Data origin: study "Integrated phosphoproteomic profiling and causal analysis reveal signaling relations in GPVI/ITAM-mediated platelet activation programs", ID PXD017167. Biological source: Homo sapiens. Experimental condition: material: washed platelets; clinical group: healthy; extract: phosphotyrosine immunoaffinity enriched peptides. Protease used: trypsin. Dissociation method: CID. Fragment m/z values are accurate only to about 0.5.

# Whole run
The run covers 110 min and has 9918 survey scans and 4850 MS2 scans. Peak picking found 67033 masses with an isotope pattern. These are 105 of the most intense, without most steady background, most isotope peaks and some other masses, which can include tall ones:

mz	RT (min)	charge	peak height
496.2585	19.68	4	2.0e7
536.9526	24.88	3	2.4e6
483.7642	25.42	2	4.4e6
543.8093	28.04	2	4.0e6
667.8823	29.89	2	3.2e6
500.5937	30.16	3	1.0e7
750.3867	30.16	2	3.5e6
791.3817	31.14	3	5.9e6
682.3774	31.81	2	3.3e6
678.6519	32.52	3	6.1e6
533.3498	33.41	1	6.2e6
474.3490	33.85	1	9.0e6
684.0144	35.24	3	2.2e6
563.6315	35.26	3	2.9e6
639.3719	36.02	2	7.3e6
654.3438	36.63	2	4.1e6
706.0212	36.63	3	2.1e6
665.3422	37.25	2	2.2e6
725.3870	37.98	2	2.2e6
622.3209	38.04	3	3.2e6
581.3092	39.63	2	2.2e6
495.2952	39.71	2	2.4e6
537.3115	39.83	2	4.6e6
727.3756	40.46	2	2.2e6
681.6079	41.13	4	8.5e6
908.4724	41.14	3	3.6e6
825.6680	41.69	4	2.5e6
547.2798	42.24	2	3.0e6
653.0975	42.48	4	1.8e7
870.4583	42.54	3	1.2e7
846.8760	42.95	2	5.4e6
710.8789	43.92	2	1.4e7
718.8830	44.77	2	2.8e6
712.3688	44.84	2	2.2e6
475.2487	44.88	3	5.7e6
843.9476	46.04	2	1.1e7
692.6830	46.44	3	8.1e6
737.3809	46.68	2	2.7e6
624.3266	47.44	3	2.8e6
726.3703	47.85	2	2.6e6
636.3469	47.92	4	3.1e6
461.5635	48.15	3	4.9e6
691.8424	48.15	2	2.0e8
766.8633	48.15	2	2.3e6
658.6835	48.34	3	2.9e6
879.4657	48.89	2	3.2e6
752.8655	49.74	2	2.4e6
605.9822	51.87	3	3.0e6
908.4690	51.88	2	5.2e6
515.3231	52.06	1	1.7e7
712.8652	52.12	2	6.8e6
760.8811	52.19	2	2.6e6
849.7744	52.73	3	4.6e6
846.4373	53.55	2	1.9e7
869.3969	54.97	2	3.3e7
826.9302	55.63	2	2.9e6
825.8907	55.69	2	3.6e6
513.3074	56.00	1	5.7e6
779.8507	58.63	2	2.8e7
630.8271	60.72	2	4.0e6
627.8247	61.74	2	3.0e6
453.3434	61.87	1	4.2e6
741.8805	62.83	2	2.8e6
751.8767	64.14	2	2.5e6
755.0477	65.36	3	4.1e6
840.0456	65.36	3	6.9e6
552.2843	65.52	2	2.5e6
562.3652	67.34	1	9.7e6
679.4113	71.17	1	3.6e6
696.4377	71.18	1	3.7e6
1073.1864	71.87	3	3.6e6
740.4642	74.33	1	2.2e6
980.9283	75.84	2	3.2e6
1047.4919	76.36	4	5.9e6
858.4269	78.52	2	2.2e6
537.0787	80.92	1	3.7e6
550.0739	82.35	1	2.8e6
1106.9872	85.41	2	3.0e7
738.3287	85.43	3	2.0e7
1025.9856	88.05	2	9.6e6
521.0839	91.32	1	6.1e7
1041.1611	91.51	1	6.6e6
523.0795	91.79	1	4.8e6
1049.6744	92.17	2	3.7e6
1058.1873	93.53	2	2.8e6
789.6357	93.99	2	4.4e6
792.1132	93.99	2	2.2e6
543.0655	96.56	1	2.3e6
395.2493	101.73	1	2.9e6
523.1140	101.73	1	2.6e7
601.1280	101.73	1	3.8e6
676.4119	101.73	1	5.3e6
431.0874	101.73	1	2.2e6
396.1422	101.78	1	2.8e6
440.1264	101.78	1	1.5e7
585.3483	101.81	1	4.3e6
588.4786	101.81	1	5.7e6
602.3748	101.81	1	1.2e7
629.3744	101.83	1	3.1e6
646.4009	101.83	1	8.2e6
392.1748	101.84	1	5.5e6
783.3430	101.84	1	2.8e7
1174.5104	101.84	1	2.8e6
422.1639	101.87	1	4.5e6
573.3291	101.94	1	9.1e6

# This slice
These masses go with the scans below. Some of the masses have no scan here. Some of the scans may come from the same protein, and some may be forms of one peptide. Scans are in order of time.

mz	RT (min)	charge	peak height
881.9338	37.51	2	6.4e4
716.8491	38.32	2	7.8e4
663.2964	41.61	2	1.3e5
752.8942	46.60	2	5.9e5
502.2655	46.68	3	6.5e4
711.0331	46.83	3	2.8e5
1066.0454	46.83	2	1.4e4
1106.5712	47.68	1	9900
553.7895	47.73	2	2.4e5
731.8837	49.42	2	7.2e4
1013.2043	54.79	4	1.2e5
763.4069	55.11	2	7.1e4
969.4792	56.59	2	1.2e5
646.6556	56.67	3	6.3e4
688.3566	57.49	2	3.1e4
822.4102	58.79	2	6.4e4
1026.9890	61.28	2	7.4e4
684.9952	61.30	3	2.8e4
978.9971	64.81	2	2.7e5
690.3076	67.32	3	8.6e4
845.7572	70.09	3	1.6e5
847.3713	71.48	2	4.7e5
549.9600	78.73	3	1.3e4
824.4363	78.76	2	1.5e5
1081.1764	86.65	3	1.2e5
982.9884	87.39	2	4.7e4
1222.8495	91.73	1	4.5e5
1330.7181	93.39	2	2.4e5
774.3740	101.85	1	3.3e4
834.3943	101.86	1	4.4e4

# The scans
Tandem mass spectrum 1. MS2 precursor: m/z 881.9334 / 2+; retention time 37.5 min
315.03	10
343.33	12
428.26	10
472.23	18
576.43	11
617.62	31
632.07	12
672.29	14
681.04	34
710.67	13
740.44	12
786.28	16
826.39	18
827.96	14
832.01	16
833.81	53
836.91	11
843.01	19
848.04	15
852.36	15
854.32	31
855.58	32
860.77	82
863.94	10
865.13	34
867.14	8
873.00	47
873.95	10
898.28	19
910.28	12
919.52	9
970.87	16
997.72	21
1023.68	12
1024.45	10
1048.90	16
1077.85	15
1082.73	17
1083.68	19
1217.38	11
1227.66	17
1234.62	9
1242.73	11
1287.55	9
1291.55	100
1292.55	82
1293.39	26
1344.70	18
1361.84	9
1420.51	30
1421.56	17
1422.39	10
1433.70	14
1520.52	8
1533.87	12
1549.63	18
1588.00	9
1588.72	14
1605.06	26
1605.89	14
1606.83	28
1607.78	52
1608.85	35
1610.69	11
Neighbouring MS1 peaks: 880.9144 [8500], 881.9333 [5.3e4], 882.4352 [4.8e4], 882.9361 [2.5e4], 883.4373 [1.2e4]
Likeliest peptide: [+229.1629]-LEGPNNVEC[+57.0215]TTSGR (0.99)
Protein: P-selectin (SELP, P16109)
Marked peaks: {"y12": 1291.55, "y12 iso1": 1292.55, "prec-H2O++": 873.00, "y6": 681.04, "y11++": 617.62, "b6": 854.32, "y13": 1420.51, "b2": 472.23, "a6": 826.39, "y13 iso1": 1421.56, "b13": 1588.72, "y13++": 710.67, "b5": 740.44, "b1": 343.33, "y11-NH3": 1217.38, "a1": 315.03, "y11": 1234.62}

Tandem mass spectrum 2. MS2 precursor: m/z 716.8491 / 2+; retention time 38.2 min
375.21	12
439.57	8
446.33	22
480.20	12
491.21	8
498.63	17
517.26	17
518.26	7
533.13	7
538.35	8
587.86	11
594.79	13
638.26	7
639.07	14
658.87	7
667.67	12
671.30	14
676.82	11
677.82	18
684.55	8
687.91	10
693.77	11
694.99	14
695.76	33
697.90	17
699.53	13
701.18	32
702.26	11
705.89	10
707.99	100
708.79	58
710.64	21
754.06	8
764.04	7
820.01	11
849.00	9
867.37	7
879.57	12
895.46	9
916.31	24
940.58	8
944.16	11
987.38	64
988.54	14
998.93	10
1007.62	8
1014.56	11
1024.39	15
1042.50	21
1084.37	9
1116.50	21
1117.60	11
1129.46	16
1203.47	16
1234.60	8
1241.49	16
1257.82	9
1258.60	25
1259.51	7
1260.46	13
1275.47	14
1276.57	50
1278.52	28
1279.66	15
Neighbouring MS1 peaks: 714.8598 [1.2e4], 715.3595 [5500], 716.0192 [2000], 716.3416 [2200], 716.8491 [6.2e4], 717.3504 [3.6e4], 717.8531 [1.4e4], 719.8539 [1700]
Likeliest peptide: [+229.1629]-SEAYNTFSER (0.99)
Protein: Coagulation factor V (F5, P12259)
Marked peaks: {"prec-H2O++": 707.99, "y8": 987.38, "b9": 1258.60, "y7": 916.31, "b2": 446.33, "b7": 1042.50, "y9": 1116.50, "b3": 517.26, "b8": 1129.46, "b9-NH3": 1241.49, "b7-H2O": 1024.39, "y8 iso1": 988.54, "y9 iso1": 1117.60, "b6": 895.46, "y4": 538.35, "a6": 867.37, "b3 iso1": 518.26, "b9 iso1": 1259.51}

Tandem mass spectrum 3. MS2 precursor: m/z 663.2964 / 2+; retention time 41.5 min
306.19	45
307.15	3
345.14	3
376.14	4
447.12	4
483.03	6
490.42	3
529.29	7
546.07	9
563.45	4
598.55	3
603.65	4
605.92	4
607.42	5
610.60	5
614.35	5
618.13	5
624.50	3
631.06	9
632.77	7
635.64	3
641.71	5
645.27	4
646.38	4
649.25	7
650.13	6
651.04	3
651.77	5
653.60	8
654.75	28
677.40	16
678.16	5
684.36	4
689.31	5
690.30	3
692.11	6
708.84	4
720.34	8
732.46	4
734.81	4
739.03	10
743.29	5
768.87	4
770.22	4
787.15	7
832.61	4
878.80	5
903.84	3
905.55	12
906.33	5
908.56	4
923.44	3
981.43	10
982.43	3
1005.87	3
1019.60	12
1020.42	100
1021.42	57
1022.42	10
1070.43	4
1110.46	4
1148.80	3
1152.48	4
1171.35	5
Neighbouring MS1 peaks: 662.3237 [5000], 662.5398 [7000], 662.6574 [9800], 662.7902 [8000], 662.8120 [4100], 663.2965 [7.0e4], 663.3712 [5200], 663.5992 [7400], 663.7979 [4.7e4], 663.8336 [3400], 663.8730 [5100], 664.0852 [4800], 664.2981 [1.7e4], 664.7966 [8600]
Likeliest peptide: [+229.1629]-DSNMPMDMR (0.90)
Protein: Coagulation factor V (F5, P12259)
Marked peaks: {"b7": 1020.42, "b7 iso1": 1021.42, "y2": 306.19, "b4": 677.40, "b6": 905.55, "y8": 981.43, "b3": 546.07, "b3-NH3": 529.29, "b1": 345.14, "y8 iso1": 982.43}

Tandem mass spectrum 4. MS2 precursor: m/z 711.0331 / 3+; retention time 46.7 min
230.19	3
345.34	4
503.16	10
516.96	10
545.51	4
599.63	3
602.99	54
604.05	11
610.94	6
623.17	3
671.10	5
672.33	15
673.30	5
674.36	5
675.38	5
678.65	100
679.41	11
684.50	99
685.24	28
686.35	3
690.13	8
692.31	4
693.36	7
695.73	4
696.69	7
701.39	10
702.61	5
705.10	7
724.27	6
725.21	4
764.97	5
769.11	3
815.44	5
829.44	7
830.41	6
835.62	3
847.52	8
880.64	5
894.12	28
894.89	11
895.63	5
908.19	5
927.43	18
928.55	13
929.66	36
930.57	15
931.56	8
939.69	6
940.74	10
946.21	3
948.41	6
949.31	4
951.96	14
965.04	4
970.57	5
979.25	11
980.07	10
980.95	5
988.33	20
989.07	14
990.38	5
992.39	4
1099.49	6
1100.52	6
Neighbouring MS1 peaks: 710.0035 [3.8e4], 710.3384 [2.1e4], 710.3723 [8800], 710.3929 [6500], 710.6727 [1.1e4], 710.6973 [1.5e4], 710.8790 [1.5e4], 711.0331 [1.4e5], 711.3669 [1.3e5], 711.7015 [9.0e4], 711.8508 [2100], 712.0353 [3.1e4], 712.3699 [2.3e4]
Likeliest peptide: [+229.1629]-SGETAK[+229.1629]GDY[+79.9663]PLEAVR (0.99)
Protein: Pyruvate kinase PKM (PKM, P14618)
Marked peaks: {"y6": 684.50, "b8++": 602.99, "b13++": 929.66, "b12++": 894.12, "y7": 927.43, "y7 iso1": 928.55, "b14++": 979.25, "b3": 503.16, "b6++": 516.96, "b11++": 829.44, "y9": 1099.49, "b9++": 724.27, "y9 iso1": 1100.52, "y14++": 908.19, "b7++": 545.51, "y3": 345.34}

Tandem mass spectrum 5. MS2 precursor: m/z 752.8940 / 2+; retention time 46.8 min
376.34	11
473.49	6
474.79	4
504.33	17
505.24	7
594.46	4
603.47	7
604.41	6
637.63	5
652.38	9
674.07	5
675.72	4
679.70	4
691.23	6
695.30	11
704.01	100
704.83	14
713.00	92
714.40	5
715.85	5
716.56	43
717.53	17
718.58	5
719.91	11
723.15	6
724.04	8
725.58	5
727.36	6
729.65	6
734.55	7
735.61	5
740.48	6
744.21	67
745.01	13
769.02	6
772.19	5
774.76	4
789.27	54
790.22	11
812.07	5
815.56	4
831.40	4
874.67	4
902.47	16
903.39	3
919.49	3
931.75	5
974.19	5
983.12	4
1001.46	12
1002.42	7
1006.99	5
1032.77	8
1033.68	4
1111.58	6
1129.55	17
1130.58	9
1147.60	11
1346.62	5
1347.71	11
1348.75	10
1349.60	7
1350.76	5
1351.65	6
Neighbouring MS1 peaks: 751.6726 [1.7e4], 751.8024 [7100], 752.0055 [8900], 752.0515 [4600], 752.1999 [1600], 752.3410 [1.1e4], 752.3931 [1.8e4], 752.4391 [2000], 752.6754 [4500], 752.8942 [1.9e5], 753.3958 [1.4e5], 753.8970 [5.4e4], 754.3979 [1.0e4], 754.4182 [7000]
Likeliest peptide: [+229.1629]-Y[+79.9663]NSDLVQK[+229.1629] (0.85); or [+229.1629]-YNS[+79.9663]DLVQK[+229.1629] (0.15)
The doubt is over which residue is modified.
Protein: Tyrosine-protein kinase BTK (BTK, Q06187)
Marked peaks (best match): {"prec-H2O++": 744.21, "b4": 789.27, "y4": 716.56, "b7": 1129.55, "y2": 504.33, "y4 iso1": 717.53, "b5": 902.47, "b6": 1001.46, "b4 iso1": 790.22, "y1": 376.34, "b7 iso1": 1130.58, "y7": 1032.77, "b6 iso1": 1002.42, "y2 iso1": 505.24, "y3": 603.47, "b7-H2O": 1111.58, "y7 iso1": 1033.68, "b5 iso1": 903.39}

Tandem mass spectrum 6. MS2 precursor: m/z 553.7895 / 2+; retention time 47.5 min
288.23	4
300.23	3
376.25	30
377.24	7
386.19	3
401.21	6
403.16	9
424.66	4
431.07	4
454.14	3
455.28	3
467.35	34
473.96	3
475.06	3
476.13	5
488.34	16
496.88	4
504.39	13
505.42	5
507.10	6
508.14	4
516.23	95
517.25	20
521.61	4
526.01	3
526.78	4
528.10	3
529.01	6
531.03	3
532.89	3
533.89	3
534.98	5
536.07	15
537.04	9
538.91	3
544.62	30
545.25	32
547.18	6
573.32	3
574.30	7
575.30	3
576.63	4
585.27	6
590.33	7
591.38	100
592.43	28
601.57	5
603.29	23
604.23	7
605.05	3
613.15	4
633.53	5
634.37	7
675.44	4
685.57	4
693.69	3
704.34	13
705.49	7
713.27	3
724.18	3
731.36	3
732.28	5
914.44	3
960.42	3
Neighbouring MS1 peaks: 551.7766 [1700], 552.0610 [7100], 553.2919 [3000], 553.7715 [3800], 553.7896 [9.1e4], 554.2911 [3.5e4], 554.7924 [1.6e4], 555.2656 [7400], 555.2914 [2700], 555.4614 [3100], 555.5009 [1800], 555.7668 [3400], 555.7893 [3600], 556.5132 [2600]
Likeliest peptide: [+42.0106]-MNDISQK[+229.1629] (0.99)
Protein: Nexilin (NEXN, Q0ZGT2)
Marked peaks: {"y3": 591.38, "b4": 516.23, "y6++": 467.35, "prec-H2O++": 545.25, "y1": 376.25, "y3 iso1": 592.43, "b5": 603.29, "b4 iso1": 517.25, "y2": 504.39, "y4": 704.34, "b3": 403.16, "y1 iso1": 377.24, "y4 iso1": 705.49, "b5 iso1": 604.23, "b5-H2O": 585.27, "y2 iso1": 505.42, "b2": 288.23, "b6": 731.36, "b6-H2O": 713.27, "b3-NH3": 386.19}

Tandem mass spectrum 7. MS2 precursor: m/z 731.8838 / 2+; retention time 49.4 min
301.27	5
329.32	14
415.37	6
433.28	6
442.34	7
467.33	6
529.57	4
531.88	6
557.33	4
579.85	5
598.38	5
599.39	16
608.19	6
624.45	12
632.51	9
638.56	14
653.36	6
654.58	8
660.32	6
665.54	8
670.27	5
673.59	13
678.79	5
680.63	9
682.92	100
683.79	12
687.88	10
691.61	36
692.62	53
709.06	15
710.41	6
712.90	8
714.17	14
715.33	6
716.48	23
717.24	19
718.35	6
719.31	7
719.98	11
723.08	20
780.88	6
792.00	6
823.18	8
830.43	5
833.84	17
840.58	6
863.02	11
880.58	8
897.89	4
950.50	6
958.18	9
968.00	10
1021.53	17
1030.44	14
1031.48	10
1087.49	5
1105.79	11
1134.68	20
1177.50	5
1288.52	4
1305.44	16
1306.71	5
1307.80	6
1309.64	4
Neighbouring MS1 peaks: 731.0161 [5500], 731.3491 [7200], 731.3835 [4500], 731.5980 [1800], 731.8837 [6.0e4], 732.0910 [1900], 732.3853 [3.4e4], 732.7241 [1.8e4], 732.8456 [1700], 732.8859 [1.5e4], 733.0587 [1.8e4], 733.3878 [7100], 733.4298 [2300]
Likeliest peptide: [+229.1629]-VISY[+79.9663]EEGK[+229.1629] (0.98)
Protein: GTP-binding protein Rheb (RHEB, Q15382)
Marked peaks: {"y4": 691.61, "y7": 1134.68, "prec-H2O++": 723.08, "y6": 1021.53, "b1": 329.32, "b6": 1030.44, "b6 iso1": 1031.48, "b2": 442.34, "y2": 433.28, "y2-H2O": 415.37, "a1": 301.27, "b7": 1087.49, "b3": 529.57}

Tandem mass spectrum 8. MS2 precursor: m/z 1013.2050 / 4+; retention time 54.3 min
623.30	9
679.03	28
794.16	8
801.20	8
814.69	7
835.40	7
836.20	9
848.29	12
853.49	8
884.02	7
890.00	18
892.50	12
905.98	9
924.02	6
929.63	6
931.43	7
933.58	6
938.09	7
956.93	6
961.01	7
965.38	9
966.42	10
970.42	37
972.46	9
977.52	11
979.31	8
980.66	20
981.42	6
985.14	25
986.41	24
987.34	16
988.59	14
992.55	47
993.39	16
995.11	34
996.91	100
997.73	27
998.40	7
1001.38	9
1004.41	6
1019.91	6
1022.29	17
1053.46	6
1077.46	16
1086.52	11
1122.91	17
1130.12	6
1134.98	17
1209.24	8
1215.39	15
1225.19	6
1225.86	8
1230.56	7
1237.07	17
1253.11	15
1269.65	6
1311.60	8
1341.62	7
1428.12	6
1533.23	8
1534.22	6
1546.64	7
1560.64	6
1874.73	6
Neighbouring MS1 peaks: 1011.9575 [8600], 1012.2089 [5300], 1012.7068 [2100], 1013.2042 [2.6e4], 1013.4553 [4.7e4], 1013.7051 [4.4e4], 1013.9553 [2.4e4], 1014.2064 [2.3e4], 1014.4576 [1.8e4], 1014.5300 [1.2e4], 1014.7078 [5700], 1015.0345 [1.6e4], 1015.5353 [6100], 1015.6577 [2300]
Likeliest peptide: unassigned

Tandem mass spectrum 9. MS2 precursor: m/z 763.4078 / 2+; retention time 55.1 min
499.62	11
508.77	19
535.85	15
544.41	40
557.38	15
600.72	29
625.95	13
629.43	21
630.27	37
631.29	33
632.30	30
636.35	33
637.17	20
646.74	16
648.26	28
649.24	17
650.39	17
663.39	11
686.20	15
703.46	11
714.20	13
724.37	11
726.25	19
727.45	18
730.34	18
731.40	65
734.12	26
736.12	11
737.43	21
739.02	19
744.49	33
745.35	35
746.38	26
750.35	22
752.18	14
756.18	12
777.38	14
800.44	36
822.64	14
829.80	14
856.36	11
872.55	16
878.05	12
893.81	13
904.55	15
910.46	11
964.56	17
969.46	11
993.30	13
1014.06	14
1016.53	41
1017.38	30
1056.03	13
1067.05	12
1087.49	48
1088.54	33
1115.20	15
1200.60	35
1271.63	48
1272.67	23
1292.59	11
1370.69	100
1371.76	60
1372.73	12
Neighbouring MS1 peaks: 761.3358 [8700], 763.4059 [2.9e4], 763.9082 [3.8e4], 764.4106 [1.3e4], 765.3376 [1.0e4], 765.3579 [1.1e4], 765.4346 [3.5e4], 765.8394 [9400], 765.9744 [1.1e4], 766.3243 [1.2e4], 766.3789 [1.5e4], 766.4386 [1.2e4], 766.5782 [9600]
Likeliest peptide: [+229.1629]-VLDQDTDAIAVH (0.99)
Protein: Neurobeachin-like protein 2 (NBEAL2, Q6ZNJ1)
Marked peaks: {"b11": 1370.69, "b11 iso1": 1371.76, "b10": 1271.63, "b8": 1087.49, "b7": 1016.53, "b5": 800.44, "b9": 1200.60, "b8 iso1": 1088.54, "b7 iso1": 1017.38, "b10 iso1": 1272.67, "y7": 726.25, "b3": 557.38, "y9": 969.46}

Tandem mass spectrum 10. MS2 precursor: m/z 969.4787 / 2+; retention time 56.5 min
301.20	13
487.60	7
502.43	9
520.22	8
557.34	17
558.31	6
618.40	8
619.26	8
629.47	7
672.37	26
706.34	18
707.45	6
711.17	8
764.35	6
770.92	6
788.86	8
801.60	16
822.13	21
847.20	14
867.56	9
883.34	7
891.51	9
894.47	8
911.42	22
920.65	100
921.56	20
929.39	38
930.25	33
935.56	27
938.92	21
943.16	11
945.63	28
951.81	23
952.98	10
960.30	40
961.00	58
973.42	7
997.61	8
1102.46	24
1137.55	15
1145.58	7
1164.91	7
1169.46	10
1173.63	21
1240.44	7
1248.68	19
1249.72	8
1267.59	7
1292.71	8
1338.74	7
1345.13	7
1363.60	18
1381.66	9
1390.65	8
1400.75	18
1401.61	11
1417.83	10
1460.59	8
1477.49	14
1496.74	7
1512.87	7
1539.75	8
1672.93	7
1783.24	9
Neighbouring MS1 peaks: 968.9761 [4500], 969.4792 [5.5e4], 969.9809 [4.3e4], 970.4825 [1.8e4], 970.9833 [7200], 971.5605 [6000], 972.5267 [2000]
Likeliest peptide: [+229.1629]-VLDDEY[+79.9663]TSSVGSK[+229.1629] (0.99)
Protein: Tyrosine-protein kinase BTK (BTK, Q06187)
Marked peaks: {"prec-H2O++": 960.30, "b4": 672.37, "y5": 706.34, "y10-H2O": 1363.60, "b3": 557.34, "b5": 801.60, "y8": 1137.55, "a1": 301.20, "y10": 1381.66, "a10": 1390.65, "y3": 520.22, "y7": 894.47, "y11": 1496.74, "b7": 1145.58, "y5 iso1": 707.45, "b3 iso1": 558.31}

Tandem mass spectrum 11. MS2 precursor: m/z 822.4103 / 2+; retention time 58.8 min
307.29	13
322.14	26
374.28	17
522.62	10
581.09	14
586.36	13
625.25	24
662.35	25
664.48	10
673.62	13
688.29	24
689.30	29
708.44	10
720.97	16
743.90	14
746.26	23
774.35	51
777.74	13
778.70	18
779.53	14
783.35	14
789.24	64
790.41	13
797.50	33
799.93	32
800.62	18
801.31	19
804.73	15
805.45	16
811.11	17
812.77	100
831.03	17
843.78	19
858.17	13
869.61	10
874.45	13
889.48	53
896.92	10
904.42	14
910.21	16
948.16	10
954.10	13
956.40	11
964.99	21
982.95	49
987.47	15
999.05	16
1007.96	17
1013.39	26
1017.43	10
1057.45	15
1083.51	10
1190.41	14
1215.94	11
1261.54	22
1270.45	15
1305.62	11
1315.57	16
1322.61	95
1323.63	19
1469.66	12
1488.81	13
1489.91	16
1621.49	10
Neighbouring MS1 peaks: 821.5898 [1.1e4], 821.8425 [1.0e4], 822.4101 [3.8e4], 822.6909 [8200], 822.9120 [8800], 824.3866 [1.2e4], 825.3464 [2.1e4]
Likeliest peptide: [+229.1629]-VETEEGIGYDFR (0.90)
Protein: Neurobeachin-like protein 2 (NBEAL2, Q6ZNJ1)
Marked peaks: {"b10": 1322.61, "a5": 789.24, "y2": 322.14, "b4": 688.29, "b10 iso1": 1323.63, "y11": 1315.57, "b7": 987.47, "b6": 874.45, "b11": 1469.66, "y8": 956.40}

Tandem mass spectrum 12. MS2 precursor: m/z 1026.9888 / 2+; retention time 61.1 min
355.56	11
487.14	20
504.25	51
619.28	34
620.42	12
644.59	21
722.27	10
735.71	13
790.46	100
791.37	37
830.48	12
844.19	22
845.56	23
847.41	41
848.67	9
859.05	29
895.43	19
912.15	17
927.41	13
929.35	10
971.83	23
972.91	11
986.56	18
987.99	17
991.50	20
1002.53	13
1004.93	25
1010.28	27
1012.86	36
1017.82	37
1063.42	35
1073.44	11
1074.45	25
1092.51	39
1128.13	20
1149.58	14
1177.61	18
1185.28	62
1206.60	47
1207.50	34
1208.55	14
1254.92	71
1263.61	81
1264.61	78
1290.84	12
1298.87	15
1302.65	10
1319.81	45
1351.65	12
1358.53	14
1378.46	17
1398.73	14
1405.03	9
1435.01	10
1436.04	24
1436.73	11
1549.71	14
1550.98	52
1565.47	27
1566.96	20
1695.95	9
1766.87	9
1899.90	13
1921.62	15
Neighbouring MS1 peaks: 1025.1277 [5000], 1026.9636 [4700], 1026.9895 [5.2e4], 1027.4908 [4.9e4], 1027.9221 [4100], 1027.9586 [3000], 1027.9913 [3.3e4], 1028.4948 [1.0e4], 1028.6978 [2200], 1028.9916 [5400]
Likeliest peptide: [+229.1629]-GAMSVDSITDLDDNQSR (0.99)
Protein: Rho GTPase-activating protein 6 (ARHGAP6, O43182)
Marked peaks: {"b6": 790.46, "y11": 1263.61, "y11 iso1": 1264.61, "y4": 504.25, "b10": 1206.60, "b11": 1319.81, "y7": 847.41, "b6 iso1": 791.37, "prec-H2O++": 1017.82, "y9": 1063.42, "b10 iso1": 1207.50, "y5": 619.28, "y4-NH3": 487.14, "b13": 1549.71, "y7-NH3": 830.48, "y5 iso1": 620.42, "y16": 1766.87, "y15++": 848.67}

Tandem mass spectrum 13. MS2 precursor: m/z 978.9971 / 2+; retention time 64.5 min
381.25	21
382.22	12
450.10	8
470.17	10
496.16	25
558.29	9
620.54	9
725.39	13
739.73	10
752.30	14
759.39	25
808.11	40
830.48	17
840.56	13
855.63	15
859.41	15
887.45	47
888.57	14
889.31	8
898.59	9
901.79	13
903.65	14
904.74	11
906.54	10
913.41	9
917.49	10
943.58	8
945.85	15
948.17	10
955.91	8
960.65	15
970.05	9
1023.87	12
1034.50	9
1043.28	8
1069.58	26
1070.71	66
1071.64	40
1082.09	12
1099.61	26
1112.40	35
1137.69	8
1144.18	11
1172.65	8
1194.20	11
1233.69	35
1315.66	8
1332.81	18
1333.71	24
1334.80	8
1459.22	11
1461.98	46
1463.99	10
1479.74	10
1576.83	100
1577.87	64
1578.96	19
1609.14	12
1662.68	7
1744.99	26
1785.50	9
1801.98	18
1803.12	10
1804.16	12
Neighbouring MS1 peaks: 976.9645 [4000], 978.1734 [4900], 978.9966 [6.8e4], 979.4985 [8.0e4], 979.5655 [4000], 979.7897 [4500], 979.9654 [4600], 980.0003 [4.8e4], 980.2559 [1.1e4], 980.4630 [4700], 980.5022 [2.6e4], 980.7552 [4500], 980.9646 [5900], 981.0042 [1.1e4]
Likeliest peptide: none found

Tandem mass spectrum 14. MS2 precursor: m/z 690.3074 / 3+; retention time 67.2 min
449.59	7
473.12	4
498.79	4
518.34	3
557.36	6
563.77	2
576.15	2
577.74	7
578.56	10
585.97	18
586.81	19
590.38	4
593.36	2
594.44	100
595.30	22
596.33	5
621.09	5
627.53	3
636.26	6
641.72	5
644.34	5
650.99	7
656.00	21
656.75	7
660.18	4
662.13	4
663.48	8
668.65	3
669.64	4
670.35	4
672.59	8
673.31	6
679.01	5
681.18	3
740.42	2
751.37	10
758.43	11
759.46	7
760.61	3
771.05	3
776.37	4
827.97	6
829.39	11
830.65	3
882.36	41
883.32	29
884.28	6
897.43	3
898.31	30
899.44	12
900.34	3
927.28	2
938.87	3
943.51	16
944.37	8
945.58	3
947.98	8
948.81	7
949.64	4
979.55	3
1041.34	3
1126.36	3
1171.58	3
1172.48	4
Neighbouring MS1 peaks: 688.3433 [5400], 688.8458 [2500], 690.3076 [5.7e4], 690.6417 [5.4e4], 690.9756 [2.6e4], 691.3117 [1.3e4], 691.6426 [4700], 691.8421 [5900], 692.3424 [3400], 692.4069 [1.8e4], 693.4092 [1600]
Likeliest peptide: [+229.1629]-Y[+79.9663]DYM[+15.9949]PMNANDLQLR (0.45); or [+229.1629]-Y[+79.9663]DYMPM[+15.9949]NANDLQLR (0.40); or [+229.1629]-YDY[+79.9663]M[+15.9949]PMNANDLQLR (0.15)
The doubt is over which residue is modified.
Protein: Tyrosine-protein kinase BTK (BTK, Q06187)
Marked peaks (best match): {"b12-H2O++": 882.36, "b4": 898.31, "y8": 943.51, "b4 iso1": 899.44, "y7": 829.39, "y6": 758.43, "b3": 751.37, "y8 iso1": 944.37, "y6 iso1": 759.46, "y5": 644.34, "b1": 473.12, "y10": 1171.58, "b6": 1126.36, "y6-H2O": 740.42}

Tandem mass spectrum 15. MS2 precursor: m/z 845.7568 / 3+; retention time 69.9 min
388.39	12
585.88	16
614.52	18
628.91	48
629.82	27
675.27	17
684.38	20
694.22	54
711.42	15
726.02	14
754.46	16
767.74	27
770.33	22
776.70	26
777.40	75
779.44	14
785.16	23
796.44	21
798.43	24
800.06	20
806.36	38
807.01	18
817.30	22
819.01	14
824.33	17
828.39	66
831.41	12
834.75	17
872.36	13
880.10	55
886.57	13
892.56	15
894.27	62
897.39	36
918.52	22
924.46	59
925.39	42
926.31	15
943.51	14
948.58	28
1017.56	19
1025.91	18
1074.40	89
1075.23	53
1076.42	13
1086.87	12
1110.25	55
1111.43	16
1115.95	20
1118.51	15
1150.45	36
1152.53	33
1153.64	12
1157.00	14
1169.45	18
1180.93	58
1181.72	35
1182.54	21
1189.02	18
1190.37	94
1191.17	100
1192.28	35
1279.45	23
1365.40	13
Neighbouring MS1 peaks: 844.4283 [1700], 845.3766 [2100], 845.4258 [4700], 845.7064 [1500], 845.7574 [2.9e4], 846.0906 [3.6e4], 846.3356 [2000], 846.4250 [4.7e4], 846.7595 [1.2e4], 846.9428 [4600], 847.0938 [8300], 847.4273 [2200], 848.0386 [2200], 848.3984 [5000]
Likeliest peptide: [+229.1629]-SAPYEFPEESPIEQLEERR (0.99)
Protein: AMP deaminase 2 (AMPD2, Q01433)
Marked peaks: {"y17++": 1074.40, "b5": 777.40, "b6": 924.46, "b18++": 1180.93, "y14++": 880.10, "y18++": 1110.25, "y10++": 628.91, "b6 iso1": 925.39, "y13++": 806.36, "b8": 1150.45, "b9": 1279.45, "y9": 1169.45, "y16++": 1025.91, "b2": 388.39}

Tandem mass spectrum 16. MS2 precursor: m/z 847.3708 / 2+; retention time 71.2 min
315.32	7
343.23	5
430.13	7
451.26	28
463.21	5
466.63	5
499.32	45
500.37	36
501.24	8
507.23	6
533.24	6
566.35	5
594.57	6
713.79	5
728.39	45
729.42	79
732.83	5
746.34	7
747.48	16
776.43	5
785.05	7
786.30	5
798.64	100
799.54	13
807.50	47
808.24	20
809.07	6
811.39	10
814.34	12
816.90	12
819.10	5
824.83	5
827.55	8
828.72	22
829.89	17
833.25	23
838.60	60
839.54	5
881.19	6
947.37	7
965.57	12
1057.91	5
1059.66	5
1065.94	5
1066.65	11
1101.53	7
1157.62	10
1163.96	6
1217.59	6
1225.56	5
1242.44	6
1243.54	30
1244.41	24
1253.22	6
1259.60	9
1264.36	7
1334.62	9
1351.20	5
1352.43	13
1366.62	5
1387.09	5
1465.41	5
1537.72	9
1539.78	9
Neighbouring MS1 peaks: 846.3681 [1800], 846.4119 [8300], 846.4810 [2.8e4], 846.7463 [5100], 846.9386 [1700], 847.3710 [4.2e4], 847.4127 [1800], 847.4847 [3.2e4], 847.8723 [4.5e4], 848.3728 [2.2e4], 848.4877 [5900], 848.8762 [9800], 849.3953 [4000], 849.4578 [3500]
Likeliest peptide: [+229.1629]-LSYY[+79.9663]EYDFER (0.75); or [+229.1629]-LSY[+79.9663]YEYDFER (0.20)
The doubt is over which residue is modified.
Protein: Tyrosine-protein kinase BTK (BTK, Q06187)
Marked peaks (best match): {"y5": 729.42, "prec-H2O++": 838.60, "b7": 1243.54, "y3": 451.26, "b7 iso1": 1244.41, "a4": 808.24, "b5": 965.57, "y9-NH3": 1334.62, "y7": 1101.53, "a1": 315.32, "b5-H2O": 947.37, "y8": 1264.36, "b1": 343.23, "y4": 566.35, "b7-H2O": 1225.56}

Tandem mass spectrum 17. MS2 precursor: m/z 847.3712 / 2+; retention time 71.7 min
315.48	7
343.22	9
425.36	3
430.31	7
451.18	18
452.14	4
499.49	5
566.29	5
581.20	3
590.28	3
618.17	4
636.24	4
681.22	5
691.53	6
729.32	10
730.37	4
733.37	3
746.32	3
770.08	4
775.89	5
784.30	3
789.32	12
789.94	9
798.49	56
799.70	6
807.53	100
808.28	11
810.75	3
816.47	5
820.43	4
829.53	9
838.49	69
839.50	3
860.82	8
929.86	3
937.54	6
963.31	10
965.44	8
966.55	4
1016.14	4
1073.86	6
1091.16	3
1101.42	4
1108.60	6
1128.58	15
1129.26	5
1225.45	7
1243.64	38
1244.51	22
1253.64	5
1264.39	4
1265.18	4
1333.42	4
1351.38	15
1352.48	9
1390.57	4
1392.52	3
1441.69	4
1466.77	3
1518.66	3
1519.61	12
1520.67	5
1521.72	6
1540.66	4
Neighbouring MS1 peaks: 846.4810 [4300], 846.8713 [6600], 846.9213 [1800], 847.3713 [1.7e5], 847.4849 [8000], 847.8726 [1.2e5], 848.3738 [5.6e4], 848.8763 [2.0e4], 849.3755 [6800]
Likeliest peptide: [+229.1629]-LSYY[+79.9663]EYDFER (0.90); or [+229.1629]-LSY[+79.9663]YEYDFER (0.10)
The doubt is over which residue is modified.
Protein: Tyrosine-protein kinase BTK (BTK, Q06187)
Marked peaks (best match): {"prec-H2O++": 838.49, "b7": 1243.64, "b7 iso1": 1244.51, "y3": 451.18, "y9": 1351.38, "b6": 1128.58, "b9": 1519.61, "y5": 729.32, "b1": 343.22, "y9 iso1": 1352.48, "b5": 965.44, "b7-H2O": 1225.45, "b2": 430.31, "y4": 566.29, "b9 iso1": 1520.67, "b8": 1390.57, "y7": 1101.42, "y5 iso1": 730.37, "b5 iso1": 966.55, "y9-H2O": 1333.42, "y8": 1264.39, "y3 iso1": 452.14}

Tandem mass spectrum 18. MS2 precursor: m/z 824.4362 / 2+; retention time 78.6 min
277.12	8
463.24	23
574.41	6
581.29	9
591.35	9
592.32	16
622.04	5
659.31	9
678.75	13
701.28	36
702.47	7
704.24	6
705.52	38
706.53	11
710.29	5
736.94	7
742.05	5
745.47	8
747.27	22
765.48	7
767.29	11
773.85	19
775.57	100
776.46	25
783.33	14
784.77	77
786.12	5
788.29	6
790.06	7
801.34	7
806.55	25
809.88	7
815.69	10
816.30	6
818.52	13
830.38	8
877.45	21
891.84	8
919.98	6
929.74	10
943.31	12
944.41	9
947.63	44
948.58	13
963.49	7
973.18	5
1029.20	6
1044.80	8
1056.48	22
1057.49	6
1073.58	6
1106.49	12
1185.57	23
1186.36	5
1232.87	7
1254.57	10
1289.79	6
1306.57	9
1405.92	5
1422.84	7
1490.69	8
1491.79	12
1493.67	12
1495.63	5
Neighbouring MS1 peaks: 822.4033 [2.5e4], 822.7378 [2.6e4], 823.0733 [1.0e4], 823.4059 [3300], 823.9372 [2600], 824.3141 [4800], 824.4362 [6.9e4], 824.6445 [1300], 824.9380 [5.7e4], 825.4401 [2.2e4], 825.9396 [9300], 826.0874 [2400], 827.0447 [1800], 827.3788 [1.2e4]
Likeliest peptide: [+229.1629]-IY[+79.9663]DEITDLK[+229.1629] (0.95)
Protein: Dynein axonemal heavy chain 3 (DNAH3, Q8TD57)
Marked peaks: {"y6": 947.63, "y4": 705.52, "b3": 701.28, "y5": 818.52, "y6 iso1": 948.58, "b5": 943.31, "y4 iso1": 706.53, "prec-H2O++": 815.69, "b8-H2O": 1254.57, "b5 iso1": 944.41, "b4": 830.38, "b3 iso1": 702.47}

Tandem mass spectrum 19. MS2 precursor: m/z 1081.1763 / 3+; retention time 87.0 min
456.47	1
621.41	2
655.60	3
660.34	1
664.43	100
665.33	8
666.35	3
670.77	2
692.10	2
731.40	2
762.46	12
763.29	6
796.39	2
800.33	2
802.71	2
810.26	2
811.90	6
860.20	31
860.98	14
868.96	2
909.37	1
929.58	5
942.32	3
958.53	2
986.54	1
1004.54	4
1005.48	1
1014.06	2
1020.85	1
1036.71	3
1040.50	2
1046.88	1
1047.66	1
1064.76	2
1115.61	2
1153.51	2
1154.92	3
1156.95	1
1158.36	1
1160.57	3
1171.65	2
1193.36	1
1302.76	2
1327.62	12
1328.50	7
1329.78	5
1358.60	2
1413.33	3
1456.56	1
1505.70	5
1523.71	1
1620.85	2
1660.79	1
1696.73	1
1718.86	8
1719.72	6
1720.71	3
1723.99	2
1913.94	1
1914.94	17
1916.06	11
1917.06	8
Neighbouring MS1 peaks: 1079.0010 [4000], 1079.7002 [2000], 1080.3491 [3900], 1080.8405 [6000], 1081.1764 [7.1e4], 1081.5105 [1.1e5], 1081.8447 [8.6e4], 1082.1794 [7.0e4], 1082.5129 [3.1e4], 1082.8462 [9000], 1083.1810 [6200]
Likeliest peptide: [+229.1629]-LLSQEEGEY[+79.9663]FNVPVPPEGSEANEELR (0.99)
Protein: Isoform Beta-II of Protein kinase C beta type (PRKCB, P05771-2) (or a close relative)
Marked peaks: {"y12++": 664.43, "b14": 1914.94, "y12": 1327.62, "y14++": 762.46, "b14 iso1": 1916.06, "b12": 1718.86, "y12 iso1": 1328.50, "y15++": 811.90, "b12 iso1": 1719.72, "b10": 1505.70, "b6": 929.58, "y9": 1004.54, "b23++": 1413.33, "b9": 1358.60, "y16++": 868.96, "y6": 731.40, "y9 iso1": 1005.48}

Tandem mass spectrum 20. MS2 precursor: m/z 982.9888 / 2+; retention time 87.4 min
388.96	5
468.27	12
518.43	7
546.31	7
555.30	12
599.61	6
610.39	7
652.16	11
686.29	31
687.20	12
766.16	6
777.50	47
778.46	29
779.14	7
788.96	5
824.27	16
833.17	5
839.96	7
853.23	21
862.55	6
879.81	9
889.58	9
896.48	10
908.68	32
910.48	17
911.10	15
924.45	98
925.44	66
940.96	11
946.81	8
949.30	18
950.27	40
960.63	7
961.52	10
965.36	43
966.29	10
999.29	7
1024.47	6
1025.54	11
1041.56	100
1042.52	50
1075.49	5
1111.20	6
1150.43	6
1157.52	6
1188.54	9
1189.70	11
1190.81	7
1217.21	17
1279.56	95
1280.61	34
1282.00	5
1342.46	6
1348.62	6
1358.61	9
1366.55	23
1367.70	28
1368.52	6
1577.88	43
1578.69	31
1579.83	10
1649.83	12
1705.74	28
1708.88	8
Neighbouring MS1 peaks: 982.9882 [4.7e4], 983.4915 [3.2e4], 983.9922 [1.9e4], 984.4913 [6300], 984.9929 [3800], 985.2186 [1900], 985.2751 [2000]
Compared with scan 15, the neutral mass is about 570.29 Da lighter. Shared peaks include scan 15's b5, b6, b8 and b9.
Likeliest peptide: [+229.1629]-SAPYEFPEESPIEQL (0.99)
Protein: AMP deaminase 2 (AMPD2, Q01433)
Marked peaks: {"y9": 1041.56, "b6": 924.45, "b9": 1279.56, "b6 iso1": 925.44, "y9 iso1": 1042.52, "b5": 777.50, "y13": 1577.88, "b9 iso1": 1280.61, "y13 iso1": 1578.69, "y6": 686.29, "b5 iso1": 778.46, "b13": 1705.74, "b10": 1366.55, "y6 iso1": 687.20, "b3-NH3": 468.27, "a6": 896.48, "y10": 1188.54, "y9-NH3": 1024.47, "b10-H2O": 1348.62, "b8": 1150.43, "y3": 388.96}

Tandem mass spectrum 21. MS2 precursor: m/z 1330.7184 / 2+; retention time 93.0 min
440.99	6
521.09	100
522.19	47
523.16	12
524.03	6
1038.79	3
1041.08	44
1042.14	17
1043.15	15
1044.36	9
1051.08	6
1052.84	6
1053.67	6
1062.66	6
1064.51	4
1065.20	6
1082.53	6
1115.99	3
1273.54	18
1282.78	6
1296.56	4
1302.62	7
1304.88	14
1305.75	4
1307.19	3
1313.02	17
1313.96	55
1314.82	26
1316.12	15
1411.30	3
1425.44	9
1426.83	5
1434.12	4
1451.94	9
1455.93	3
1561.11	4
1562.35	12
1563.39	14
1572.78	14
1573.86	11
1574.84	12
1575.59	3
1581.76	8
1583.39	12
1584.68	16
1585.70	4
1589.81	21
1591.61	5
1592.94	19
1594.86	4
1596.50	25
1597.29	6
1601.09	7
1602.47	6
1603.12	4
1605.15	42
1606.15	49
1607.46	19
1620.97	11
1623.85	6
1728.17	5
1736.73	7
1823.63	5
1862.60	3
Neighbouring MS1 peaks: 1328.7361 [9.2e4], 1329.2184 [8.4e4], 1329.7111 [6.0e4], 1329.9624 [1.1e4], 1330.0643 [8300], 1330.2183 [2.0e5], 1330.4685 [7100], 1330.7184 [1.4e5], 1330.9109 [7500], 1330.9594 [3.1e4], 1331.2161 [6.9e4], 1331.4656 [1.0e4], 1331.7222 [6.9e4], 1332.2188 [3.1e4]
Likeliest peptide: unknown

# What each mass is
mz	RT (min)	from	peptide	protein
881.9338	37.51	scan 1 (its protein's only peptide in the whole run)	[+229.1629]-LEGPNNVEC[+57.0215]TTSGR	SELP (rests on one peptide)
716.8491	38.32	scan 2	[+229.1629]-SEAYNTFSER	F5
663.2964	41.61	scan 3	[+229.1629]-DSNMPMDMR	F5
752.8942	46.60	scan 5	[+229.1629]-Y[+79.9663]NSDLVQK[+229.1629] (site uncertain)	BTK
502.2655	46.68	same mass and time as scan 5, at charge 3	[+229.1629]-Y[+79.9663]NSDLVQK[+229.1629] (site uncertain)	BTK
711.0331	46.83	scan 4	[+229.1629]-SGETAK[+229.1629]GDY[+79.9663]PLEAVR	PKM
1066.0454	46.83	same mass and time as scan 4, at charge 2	[+229.1629]-SGETAK[+229.1629]GDY[+79.9663]PLEAVR	PKM
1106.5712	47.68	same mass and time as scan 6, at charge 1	[+42.0106]-MNDISQK[+229.1629]	NEXN
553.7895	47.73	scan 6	[+42.0106]-MNDISQK[+229.1629]	NEXN
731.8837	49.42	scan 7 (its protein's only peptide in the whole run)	[+229.1629]-VISY[+79.9663]EEGK[+229.1629]	RHEB (rests on one peptide)
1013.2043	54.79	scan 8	unknown	-
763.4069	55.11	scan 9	[+229.1629]-VLDQDTDAIAVH	NBEAL2
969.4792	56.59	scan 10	[+229.1629]-VLDDEY[+79.9663]TSSVGSK[+229.1629]	BTK
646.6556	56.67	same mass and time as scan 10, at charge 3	[+229.1629]-VLDDEY[+79.9663]TSSVGSK[+229.1629]	BTK
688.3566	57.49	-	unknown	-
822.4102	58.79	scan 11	[+229.1629]-VETEEGIGYDFR	NBEAL2
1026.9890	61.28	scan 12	[+229.1629]-GAMSVDSITDLDDNQSR	ARHGAP6
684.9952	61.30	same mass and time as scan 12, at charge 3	[+229.1629]-GAMSVDSITDLDDNQSR	ARHGAP6
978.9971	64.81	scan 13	unknown	-
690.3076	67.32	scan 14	[+229.1629]-Y[+79.9663]DYM[+15.9949]PMNANDLQLR (site uncertain)	BTK
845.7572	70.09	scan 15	[+229.1629]-SAPYEFPEESPIEQLEERR	AMPD2
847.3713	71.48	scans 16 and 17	[+229.1629]-LSYY[+79.9663]EYDFER (site uncertain)	BTK
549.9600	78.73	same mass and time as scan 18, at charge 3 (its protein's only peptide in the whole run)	[+229.1629]-IY[+79.9663]DEITDLK[+229.1629]	DNAH3 (rests on one peptide)
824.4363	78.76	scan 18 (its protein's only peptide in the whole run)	[+229.1629]-IY[+79.9663]DEITDLK[+229.1629]	DNAH3 (rests on one peptide)
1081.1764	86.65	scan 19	[+229.1629]-LLSQEEGEY[+79.9663]FNVPVPPEGSEANEELR	PRKCB (or a close relative)
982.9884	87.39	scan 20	[+229.1629]-SAPYEFPEESPIEQL	AMPD2
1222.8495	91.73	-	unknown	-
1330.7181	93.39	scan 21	unknown	-
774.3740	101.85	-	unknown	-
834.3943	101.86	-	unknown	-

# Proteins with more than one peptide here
- Scans 2 and 3: 2 peptides of Coagulation factor V (F5, P12259). These scans cover residues 1053-1062 and 1759-1767 of its 2224 residues.
- Scans 5, 10, 14, 16 and 17: 4 peptides of Tyrosine-protein kinase BTK (BTK, Q06187). These scans cover residues 37-46, 134-141, 223-236 and 546-558 of its 659 residues.
- Scans 9 and 11: 2 peptides of Neurobeachin-like protein 2 (NBEAL2, Q6ZNJ1). These scans cover residues 372-383 and 1956-1967 of its 2754 residues.
- Scans 15 and 20: 2 peptides of AMP deaminase 2 (AMPD2, Q01433). These scans cover residues 88-106 of its 825 residues.